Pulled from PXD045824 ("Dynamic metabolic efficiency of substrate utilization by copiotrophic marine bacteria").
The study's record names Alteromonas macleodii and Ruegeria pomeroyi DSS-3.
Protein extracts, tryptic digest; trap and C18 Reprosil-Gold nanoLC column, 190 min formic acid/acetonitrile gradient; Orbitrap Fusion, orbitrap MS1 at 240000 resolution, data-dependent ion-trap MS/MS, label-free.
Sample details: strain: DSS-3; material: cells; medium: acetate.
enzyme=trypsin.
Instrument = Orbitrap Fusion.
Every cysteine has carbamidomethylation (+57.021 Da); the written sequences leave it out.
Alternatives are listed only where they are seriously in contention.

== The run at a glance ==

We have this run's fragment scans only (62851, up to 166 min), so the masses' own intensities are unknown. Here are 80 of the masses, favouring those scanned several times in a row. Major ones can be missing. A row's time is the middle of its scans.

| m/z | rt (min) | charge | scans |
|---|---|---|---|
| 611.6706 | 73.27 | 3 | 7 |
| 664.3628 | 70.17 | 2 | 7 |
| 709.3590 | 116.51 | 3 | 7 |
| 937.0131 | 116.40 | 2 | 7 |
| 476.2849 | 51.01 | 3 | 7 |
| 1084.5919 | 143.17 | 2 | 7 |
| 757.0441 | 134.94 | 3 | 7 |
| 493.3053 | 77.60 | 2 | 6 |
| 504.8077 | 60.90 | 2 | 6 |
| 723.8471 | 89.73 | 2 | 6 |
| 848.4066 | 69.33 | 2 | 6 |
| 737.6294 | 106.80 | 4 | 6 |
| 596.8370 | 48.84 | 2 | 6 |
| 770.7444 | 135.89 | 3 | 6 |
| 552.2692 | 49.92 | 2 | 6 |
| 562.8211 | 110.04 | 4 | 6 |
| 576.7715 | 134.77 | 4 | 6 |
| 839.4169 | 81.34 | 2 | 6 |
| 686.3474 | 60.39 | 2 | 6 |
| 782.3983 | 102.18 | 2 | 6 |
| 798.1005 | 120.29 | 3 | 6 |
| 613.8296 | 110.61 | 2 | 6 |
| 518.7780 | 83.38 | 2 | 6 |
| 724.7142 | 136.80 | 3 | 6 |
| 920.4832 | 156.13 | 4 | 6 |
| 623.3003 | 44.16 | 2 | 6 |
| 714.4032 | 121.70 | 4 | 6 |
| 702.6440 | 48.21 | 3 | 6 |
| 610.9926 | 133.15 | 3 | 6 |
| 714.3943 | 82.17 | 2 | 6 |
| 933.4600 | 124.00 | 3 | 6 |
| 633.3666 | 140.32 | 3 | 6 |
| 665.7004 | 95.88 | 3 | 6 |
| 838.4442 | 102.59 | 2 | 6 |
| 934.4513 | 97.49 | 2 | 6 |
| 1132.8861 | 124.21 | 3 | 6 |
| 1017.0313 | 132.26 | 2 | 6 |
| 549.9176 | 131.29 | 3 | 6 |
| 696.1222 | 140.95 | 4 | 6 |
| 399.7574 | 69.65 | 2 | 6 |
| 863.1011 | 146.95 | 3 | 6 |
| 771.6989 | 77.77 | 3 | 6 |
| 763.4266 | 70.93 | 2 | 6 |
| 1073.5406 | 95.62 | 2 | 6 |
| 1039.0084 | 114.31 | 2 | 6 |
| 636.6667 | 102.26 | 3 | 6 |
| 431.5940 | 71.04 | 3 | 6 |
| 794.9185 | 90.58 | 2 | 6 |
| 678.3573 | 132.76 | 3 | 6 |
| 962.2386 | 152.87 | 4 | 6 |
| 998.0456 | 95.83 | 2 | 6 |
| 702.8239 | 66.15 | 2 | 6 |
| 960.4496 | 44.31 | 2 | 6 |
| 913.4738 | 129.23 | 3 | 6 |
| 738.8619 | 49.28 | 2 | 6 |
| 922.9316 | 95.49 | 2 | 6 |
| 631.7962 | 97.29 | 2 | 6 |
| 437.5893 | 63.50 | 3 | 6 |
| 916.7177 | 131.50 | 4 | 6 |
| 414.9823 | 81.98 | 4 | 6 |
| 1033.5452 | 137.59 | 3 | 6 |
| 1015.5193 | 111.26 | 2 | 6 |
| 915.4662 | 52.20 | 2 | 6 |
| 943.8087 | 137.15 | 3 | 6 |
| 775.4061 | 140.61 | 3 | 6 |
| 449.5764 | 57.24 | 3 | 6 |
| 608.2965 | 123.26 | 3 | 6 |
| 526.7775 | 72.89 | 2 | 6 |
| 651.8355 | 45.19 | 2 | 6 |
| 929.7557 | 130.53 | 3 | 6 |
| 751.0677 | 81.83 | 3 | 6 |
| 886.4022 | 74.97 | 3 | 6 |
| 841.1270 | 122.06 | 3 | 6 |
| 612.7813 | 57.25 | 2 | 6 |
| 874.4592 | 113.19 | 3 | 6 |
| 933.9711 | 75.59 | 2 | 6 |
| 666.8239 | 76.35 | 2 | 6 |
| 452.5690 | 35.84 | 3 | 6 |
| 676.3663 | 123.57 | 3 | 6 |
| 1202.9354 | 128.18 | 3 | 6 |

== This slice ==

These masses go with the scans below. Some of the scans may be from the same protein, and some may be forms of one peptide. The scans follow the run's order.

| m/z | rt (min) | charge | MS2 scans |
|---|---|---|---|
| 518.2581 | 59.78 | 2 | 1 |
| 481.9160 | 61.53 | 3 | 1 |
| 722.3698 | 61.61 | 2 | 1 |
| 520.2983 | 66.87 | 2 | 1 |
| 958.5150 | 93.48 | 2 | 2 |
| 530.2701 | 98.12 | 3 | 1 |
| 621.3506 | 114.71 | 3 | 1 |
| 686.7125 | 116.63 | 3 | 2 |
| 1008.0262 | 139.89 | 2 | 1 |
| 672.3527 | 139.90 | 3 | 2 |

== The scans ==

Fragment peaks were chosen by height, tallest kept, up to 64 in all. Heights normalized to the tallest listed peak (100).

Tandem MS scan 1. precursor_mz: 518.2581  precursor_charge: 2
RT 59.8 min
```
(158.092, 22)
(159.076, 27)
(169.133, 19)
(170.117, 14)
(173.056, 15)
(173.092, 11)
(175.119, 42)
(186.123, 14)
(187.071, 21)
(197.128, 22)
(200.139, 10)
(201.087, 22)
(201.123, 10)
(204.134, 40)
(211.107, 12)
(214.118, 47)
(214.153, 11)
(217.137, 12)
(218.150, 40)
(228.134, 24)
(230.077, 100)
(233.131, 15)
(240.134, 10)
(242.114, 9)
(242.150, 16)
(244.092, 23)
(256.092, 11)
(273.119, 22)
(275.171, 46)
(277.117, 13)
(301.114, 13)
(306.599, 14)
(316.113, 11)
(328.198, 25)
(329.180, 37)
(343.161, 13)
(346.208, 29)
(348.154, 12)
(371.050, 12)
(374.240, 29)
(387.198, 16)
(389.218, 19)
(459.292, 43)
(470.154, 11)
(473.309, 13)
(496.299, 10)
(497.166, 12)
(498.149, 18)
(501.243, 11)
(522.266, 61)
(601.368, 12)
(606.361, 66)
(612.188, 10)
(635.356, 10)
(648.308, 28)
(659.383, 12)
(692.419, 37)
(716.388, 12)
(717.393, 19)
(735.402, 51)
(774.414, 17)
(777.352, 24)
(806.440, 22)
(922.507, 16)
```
Peptide matches:
* GGDAEFLQAK	near certain
From: 3-methylmercaptopropionyl-CoA dehydrogenase (dmdC, Q5LLW7)
Labelled peaks: {"y2-18": 200.139, "y2-17": 201.123, "y2": 218.150, "b3": 230.077, "int. GDA": 244.092, "a4": 273.119, "b4": 301.114, "int. DAE": 316.113, "y3-18": 328.198, "y3-17": 329.180, "y3": 346.208, "int. AEF": 348.154, "int. FLQ": 389.218, "y4": 459.292, "y5": 606.361, "y6-18": 717.393, "y6": 735.402, "y7": 806.440}

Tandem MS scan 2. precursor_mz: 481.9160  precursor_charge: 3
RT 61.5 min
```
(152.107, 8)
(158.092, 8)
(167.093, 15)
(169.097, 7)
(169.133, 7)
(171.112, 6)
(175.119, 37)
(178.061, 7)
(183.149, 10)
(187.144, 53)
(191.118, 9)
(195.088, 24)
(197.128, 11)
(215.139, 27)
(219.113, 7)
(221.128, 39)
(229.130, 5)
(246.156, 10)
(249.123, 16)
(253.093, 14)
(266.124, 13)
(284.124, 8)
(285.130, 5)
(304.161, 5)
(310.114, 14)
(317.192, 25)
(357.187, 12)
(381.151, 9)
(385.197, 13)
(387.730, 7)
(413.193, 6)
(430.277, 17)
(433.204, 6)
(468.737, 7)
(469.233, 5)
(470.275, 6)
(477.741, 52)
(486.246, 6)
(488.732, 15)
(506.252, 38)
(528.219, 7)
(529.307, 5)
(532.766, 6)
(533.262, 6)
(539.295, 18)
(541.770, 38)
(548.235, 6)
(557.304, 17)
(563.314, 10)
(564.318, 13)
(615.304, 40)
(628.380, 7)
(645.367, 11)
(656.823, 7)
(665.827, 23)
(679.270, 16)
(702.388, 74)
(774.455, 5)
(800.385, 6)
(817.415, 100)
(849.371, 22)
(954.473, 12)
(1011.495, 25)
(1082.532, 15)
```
Peptide matches:
* ITFAGHDGSQLAAR	near certain
From: OsmC-like family protein (SPO2301, Q5LR31)
Labelled peaks: {"y1-17": 158.092, "int. GH-28": 167.093, "y1": 175.119, "a2": 187.144, "int. FA-28": 191.118, "int. GH": 195.088, "b2-18": 197.128, "b2": 215.139, "int. FA": 219.113, "int. TF-28": 221.128, "y2-17": 229.130, "y2": 246.156, "int. TF": 249.123, "int. HD": 253.093, "int. AGH": 266.124, "int. GHD": 310.114, "y3": 317.192, "int. AGHD": 381.151, "int. FAGH": 413.193, "y4": 430.277, "y9-18(2+)": 468.737, "y9(2+)": 477.741, "y10(2+)": 506.252, "y11-18(2+)": 532.766, "y11(2+)": 541.770, "y12(2+)": 615.304, "y6": 645.367, "y13-18(2+)": 656.823, "y13(2+)": 665.827, "y7": 702.388, "y8-17": 800.385, "y8": 817.415, "y9": 954.473, "y10": 1011.495, "y11": 1082.532}

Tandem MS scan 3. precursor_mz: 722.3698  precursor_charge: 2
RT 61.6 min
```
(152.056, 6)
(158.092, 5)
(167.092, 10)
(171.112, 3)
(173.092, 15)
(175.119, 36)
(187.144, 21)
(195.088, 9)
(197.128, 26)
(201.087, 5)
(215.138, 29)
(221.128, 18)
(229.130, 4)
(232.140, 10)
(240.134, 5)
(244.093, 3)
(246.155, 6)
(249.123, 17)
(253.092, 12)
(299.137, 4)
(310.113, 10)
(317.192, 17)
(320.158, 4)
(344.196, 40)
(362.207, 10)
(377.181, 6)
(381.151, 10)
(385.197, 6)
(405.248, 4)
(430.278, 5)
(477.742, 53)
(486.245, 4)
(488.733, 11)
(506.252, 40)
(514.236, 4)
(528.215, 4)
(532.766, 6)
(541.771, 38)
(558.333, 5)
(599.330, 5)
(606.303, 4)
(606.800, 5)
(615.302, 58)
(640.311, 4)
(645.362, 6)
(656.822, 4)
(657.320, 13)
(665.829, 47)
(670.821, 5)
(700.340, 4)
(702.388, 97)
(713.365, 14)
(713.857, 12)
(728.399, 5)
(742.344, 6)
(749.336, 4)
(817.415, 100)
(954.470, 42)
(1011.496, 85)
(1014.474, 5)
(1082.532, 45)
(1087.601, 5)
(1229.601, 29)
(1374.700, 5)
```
The same neutral mass as scan 2, in a different charge state and at about the same time. The peaks in common include scan 2's y9, y9(2+), y10, y10(2+), y11, y11(2+), y12(2+) and y13(2+).
Peptide matches:
* ITFAGHDGSQLAAR	near certain
From: OsmC-like family protein (SPO2301, Q5LR31)
Labelled peaks: {"y1-17": 158.092, "int. GH-28": 167.092, "y1": 175.119, "a2": 187.144, "int. GH": 195.088, "b2-18": 197.128, "b2": 215.138, "int. TF-28": 221.128, "y2-17": 229.130, "y2": 246.155, "int. TF": 249.123, "int. HD": 253.092, "int. GHD": 310.113, "y3": 317.192, "int. TFA": 320.158, "b3-18": 344.196, "b3": 362.207, "int. TFAG": 377.181, "int. AGHD": 381.151, "y4": 430.278, "y9(2+)": 477.742, "y10(2+)": 506.252, "y11-18(2+)": 532.766, "y11(2+)": 541.771, "y5": 558.333, "y12-18(2+)": 606.303, "y12-18(2+) M+1": 606.800, "y12(2+)": 615.302, "y6": 645.362, "y13-18(2+)": 656.822, "y13-17(2+)": 657.320, "y13(2+)": 665.829, "y7": 702.388, "p-18(2+)": 713.365, "p-17(2+)": 713.857, "b7": 742.344, "y8": 817.415, "y9": 954.470, "y10": 1011.496, "b10": 1014.474, "y11": 1082.532, "y12": 1229.601}

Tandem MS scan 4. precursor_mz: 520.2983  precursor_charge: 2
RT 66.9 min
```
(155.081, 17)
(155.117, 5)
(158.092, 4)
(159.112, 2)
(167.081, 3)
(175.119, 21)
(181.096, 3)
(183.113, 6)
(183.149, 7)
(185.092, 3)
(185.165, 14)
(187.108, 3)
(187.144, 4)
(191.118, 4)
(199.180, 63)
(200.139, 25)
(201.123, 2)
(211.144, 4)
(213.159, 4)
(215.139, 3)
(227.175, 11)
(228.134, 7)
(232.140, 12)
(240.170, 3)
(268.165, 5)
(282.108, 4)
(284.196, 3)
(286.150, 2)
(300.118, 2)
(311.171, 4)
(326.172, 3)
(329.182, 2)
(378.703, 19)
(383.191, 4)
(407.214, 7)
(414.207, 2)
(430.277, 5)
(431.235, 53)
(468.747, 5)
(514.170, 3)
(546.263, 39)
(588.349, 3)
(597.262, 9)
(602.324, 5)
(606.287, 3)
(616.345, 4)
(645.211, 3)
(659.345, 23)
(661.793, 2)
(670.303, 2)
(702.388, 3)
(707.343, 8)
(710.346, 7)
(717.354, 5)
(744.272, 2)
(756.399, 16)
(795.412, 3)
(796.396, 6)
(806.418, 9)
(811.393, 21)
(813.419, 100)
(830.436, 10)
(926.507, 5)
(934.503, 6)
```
Peptide matches:
* LIGPLDGAQR	near certain
From: OsmC-like family protein (SPO2301, Q5LR31)
Labelled peaks: {"int. GP": 155.081, "y1-17": 158.092, "y1": 175.119, "int. PL-28": 183.149, "a2": 199.180, "int. PL": 211.144, "b2": 227.175, "int. IGP": 268.165, "b3": 284.196, "y2-17": 286.150, "int. PLD": 326.172, "y7(2+)": 378.703, "int. GPLD": 383.191, "y8(2+)": 407.214, "y4-17": 414.207, "y4": 431.235, "y5": 546.263, "y6": 659.345, "y7": 756.399, "y8-18": 795.412, "y8-17": 796.396, "y8": 813.419, "y9": 926.507}
Likely co-fragmented peptide: NITLSYDGR (2+), giving b2 228.134, y2 232.140, b3 329.182, y5 597.262, y6 710.346, y7 811.393

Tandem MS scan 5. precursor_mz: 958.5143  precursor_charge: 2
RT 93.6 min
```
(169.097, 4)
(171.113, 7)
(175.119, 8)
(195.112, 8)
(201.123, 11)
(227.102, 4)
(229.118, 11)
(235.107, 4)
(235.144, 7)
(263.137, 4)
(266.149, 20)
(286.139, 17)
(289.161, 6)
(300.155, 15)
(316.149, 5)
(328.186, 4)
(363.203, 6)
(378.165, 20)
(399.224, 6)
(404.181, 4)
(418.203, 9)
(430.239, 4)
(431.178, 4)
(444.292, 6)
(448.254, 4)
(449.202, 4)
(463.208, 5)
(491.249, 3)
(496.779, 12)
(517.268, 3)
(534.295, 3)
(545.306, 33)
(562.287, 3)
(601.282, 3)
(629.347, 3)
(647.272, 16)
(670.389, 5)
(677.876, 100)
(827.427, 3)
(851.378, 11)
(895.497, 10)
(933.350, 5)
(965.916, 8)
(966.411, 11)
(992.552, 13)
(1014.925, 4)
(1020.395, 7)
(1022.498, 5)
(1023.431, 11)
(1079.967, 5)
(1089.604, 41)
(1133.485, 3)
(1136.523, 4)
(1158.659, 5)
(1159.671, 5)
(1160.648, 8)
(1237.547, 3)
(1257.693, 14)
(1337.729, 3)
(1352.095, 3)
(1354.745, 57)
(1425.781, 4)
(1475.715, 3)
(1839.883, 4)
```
Peptide matches:
* YVDLAPPAPPPGAPEGIVR	near certain
From: OsmC-like family protein (SPO2301, Q5LR31)
Labelled peaks: {"int. AP": 169.097, "int. GI": 171.113, "y1": 175.119, "int. PP": 195.112, "int. DL-28": 201.123, "int. PE": 227.102, "int. DL": 229.118, "a2": 235.144, "b2": 263.137, "int. APP": 266.149, "int. DLA": 300.155, "int. VDL": 328.186, "int. PPAP": 363.203, "b3": 378.165, "int. VDLA": 399.224, "y4": 444.292, "y9(2+)": 448.254, "b4": 491.249, "y10(2+)": 496.779, "a5": 534.295, "y11(2+)": 545.306, "b5": 562.287, "y13(2+)": 629.347, "y6": 670.389, "y14(2+)": 677.876, "b8": 827.427, "y9": 895.497, "y10": 992.552, "y11": 1089.604, "y12": 1160.648, "y13": 1257.693, "y14-17": 1337.729, "y14": 1354.745, "y15": 1425.781}

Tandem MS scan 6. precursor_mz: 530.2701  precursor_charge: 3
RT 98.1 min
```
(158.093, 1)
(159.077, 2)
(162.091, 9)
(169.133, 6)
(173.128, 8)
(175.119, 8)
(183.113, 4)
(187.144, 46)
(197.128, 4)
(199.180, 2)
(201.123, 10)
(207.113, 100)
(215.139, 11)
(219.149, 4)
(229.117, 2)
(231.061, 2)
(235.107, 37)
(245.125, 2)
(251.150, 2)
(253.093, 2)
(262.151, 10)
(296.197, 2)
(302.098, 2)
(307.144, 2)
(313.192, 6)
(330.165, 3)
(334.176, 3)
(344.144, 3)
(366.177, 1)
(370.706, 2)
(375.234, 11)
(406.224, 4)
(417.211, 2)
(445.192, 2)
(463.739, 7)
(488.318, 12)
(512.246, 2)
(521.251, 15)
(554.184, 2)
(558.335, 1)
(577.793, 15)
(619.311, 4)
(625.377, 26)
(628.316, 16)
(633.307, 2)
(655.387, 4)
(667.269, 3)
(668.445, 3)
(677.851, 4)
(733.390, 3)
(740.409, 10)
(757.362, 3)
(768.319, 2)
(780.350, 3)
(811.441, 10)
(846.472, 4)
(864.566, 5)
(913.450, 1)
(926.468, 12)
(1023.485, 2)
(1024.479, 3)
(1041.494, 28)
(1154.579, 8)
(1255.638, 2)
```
Peptide matches:
* SFVTLDDADHLISR	near certain
From: OsmC-like family protein (SPO2301, Q5LR31)
Labelled peaks: {"y1-17": 158.093, "int. VT-28": 173.128, "y1": 175.119, "int. VT-18": 183.113, "int. TL-28": 187.144, "int. TL-18": 197.128, "int. VT": 201.123, "a2": 207.113, "int. TL": 215.139, "int. LD": 229.117, "int. DD": 231.061, "b2": 235.107, "y2-17": 245.125, "int. HL": 251.150, "int. DH": 253.093, "y2": 262.151, "int. DDA": 302.098, "y5(2+)": 313.192, "int. TLD": 330.165, "b3": 334.176, "int. LDD": 344.144, "int. DHL": 366.177, "y6(2+)": 370.706, "y3": 375.234, "y7(2+)": 406.224, "b4-18": 417.211, "int. TLDD": 445.192, "y8(2+)": 463.739, "y4": 488.318, "y9-18(2+)": 512.246, "y9(2+)": 521.251, "y10(2+)": 577.793, "y11-18(2+)": 619.311, "y5": 625.377, "y11(2+)": 628.316, "y12(2+)": 677.851, "y6": 740.409, "y7": 811.441, "y8": 926.468, "y9-18": 1023.485, "y9": 1041.494, "y10": 1154.579}

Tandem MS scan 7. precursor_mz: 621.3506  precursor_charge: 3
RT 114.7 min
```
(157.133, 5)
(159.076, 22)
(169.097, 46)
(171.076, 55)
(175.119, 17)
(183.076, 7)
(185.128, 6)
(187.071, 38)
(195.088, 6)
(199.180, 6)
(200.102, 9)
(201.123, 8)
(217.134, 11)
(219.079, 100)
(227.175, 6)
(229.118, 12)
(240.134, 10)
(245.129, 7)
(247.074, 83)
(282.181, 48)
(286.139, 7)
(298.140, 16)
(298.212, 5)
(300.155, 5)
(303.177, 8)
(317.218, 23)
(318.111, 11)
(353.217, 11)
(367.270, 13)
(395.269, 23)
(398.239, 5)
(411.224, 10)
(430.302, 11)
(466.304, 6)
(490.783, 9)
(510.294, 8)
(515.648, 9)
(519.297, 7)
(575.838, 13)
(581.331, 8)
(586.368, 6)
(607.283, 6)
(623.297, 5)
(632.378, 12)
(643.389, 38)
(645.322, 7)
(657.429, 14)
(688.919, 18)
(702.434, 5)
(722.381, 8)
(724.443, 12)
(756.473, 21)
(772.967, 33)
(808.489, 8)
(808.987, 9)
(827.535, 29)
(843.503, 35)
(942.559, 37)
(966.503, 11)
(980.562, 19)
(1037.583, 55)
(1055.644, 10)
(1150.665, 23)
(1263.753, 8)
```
Peptide matches:
* DMAPALLIGHSLGGAAVLR	near certain
From: OsmC-like family protein (SPO2301, Q5LR31)
Labelled peaks: {"int. AL-28": 157.133, "int. AP": 169.097, "y1": 175.119, "int. AL": 185.128, "int. GH": 195.088, "int. LL-28": 199.180, "int. GAA": 200.102, "int. SL": 201.123, "a2": 219.079, "int. LL": 227.175, "int. APA": 240.134, "b2": 247.074, "int. PAL": 282.181, "int. ALL": 298.212, "b3": 318.111, "int. APAL": 353.217, "y10(2+)": 490.783, "y11-18(2+)": 510.294, "y16(3+)": 515.648, "y11(2+)": 519.297, "y12(2+)": 575.838, "y6": 586.368, "y13(2+)": 632.378, "y7": 643.389, "y14(2+)": 688.919, "y15(2+)": 724.443, "y8": 756.473, "y16(2+)": 772.967, "y17(2+)": 808.489, "y17(2+) M+1": 808.987, "y9": 843.503, "y10": 980.562, "y11": 1037.583, "y12": 1150.665, "y13": 1263.753}
Likely co-fragmented peptide: GELDGLNLIGLK (2+), giving b2 187.071, b3 300.155, y3 317.218, y4 430.302, y6 657.429, y8 827.535, y9 942.559, y10 1055.644

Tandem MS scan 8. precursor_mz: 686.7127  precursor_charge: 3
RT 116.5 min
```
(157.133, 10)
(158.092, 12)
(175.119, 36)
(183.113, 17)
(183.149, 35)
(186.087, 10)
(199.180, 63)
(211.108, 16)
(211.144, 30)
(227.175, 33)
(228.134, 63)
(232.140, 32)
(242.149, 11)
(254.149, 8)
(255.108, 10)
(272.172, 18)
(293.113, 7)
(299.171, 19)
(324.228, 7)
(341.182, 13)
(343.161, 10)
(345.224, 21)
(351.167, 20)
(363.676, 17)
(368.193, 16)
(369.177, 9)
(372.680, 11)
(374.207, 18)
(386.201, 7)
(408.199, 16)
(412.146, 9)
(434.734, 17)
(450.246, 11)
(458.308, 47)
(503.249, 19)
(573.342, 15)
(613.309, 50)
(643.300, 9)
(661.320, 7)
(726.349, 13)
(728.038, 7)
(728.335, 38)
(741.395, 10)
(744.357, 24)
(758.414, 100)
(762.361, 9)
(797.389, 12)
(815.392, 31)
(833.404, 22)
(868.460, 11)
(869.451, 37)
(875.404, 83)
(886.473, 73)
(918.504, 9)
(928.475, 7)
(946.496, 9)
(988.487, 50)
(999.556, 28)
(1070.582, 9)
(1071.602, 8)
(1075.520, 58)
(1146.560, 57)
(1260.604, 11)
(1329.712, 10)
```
Peptide matches:
* ILPIYEGTTAIQANDLLGR	near certain
From: 3-methylmercaptopropionyl-CoA dehydrogenase (dmdC, Q5LLW7)
Labelled peaks: {"y1-17": 158.092, "y1": 175.119, "a2": 199.180, "b2": 227.175, "y2": 232.140, "b3": 324.228, "int. NDL": 343.161, "y3": 345.224, "int. PIY": 374.207, "y8-18(2+)": 434.734, "y4": 458.308, "int. PIYE": 503.249, "int. PIYEGT": 661.320, "y7": 758.414, "y8-18": 868.460, "y8-17": 869.451, "y8": 886.473, "y9": 999.556, "y13": 1329.712}
Likely co-fragmented peptide: LNASLFDYFQR (2+), giving b2 228.134, b3 299.171, b4 386.201, y3 450.246, y4 613.309, y5 728.335, y6 875.404, y7 988.487, y8 1075.520, y9 1146.560, y10 1260.604

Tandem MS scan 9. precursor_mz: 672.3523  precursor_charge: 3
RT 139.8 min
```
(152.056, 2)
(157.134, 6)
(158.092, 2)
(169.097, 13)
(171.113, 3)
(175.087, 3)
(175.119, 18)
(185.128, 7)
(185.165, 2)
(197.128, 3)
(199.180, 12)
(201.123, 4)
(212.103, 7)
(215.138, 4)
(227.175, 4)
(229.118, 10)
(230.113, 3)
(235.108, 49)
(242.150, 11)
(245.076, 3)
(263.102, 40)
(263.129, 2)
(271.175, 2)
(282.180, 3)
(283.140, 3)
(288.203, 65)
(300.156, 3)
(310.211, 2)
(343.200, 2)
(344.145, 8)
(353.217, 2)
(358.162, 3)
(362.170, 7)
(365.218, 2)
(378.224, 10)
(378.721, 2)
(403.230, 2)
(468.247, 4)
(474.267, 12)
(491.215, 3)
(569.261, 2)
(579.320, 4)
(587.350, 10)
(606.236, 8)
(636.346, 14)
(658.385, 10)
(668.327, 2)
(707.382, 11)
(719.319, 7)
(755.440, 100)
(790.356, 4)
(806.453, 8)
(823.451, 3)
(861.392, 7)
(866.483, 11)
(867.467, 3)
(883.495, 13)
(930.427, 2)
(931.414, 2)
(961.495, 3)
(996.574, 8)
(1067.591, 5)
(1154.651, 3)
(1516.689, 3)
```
Peptide matches:
* DFVEDIAASALQPAIADLR	near certain
From: OsmC-like family protein (SPO2301, Q5LR31)
Labelled peaks: {"int. IA-28": 157.134, "y1-17": 158.092, "int. PA": 169.097, "y1": 175.119, "int. IA": 185.128, "int. VE-28": 201.123, "int. AAS-18": 212.103, "int. VE": 229.118, "int. AAS": 230.113, "a2": 235.108, "int. LQ": 242.150, "int. ED": 245.076, "b2": 263.102, "y2-17": 271.175, "int. PAI": 282.180, "y2": 288.203, "int. DIA": 300.156, "int. IAAS": 343.200, "int. VED": 344.145, "int. PAIA": 353.217, "int. EDI": 358.162, "b3": 362.170, "y7(2+)": 378.224, "y3": 403.230, "int. PAIAD": 468.247, "y4": 474.267, "b4": 491.215, "y5": 587.350, "b5": 606.236, "y6": 658.385, "b6": 719.319, "y7": 755.440, "b7": 790.356, "b8": 861.392, "y8": 883.495, "b9-18": 930.427, "y9": 996.574, "y11": 1154.651}
Likely co-fragmented peptide: TAPLVAQAGADVLVAGSAVFR (3+), giving y5 579.320, y6 636.346, y7 707.382, y8 806.453

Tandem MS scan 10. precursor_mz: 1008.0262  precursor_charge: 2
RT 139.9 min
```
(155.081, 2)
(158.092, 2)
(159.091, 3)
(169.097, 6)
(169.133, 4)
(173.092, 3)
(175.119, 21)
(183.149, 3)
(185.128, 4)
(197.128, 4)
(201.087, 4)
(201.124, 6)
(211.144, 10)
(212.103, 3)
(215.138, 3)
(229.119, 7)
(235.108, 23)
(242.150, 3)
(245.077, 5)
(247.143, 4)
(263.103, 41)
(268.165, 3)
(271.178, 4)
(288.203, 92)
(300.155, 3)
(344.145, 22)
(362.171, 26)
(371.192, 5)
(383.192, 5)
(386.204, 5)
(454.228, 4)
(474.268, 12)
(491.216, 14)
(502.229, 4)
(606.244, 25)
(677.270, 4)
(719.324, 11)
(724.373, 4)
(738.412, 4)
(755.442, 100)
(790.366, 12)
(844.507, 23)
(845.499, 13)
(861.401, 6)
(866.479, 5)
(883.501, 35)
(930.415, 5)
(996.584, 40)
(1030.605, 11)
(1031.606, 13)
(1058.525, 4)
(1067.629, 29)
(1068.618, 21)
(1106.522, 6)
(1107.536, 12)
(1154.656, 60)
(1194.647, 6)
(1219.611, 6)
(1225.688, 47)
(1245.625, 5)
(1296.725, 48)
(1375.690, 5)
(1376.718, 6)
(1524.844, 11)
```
Same neutral mass as scan 9, in a different charge state and at about the same time. Shared peaks include scan 9's b8, y1, y2, y4, y7, y8, y9 and y11.
Peptide matches:
* DFVEDIAASALQPAIADLR	near certain
From: OsmC-like family protein (SPO2301, Q5LR31)
Labelled peaks: {"y1-17": 158.092, "int. PA": 169.097, "y1": 175.119, "int. IA": 185.128, "int. VE-28": 201.124, "int. VE": 229.119, "a2": 235.108, "int. LQ": 242.150, "int. ED": 245.077, "int. FV": 247.143, "b2": 263.103, "y2-17": 271.178, "y2": 288.203, "int. DIA": 300.155, "int. VED": 344.145, "b3": 362.171, "int. DIAA": 371.192, "y3-17": 386.204, "y4": 474.268, "b4": 491.216, "b5": 606.244, "b6": 719.324, "y7-17": 738.412, "y7": 755.442, "b7": 790.366, "b8": 861.401, "y8-17": 866.479, "y8": 883.501, "b9-18": 930.415, "y9": 996.584, "y10": 1067.629, "y11": 1154.656, "y12": 1225.688, "y13": 1296.725, "y15": 1524.844}

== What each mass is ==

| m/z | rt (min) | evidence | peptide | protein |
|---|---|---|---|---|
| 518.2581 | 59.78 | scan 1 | GGDAEFLQAK | dmdC |
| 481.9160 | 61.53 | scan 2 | ITFAGHDGSQLAAR | OsmC-like family protein (Q5LR31) |
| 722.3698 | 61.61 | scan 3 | ITFAGHDGSQLAAR | OsmC-like family protein (Q5LR31) |
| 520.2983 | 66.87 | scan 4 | LIGPLDGAQR | OsmC-like family protein (Q5LR31) |
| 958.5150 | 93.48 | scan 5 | YVDLAPPAPPPGAPEGIVR | OsmC-like family protein (Q5LR31) |
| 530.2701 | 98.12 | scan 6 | SFVTLDDADHLISR | OsmC-like family protein (Q5LR31) |
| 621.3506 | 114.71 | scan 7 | DMAPALLIGHSLGGAAVLR | OsmC-like family protein (Q5LR31) |
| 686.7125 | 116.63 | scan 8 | ILPIYEGTTAIQANDLLGR | dmdC |
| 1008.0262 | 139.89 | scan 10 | DFVEDIAASALQPAIADLR | OsmC-like family protein (Q5LR31) |
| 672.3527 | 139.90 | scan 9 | DFVEDIAASALQPAIADLR | OsmC-like family protein (Q5LR31) |

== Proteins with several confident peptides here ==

- Scans 1 and 8: 2 peptides of 3-methylmercaptopropionyl-CoA dehydrogenase (dmdC, Q5LLW7). These scans cover residues 430-448 and 545-554 of its 588 residues.
- Scans 2, 3, 4, 5, 6, 7, 9 and 10: 6 peptides of OsmC-like family protein (SPO2301, Q5LR31). These scans cover residues 6-19, 98-116, 170-188, 219-232, 250-268 and 367-376 of its 406 residues.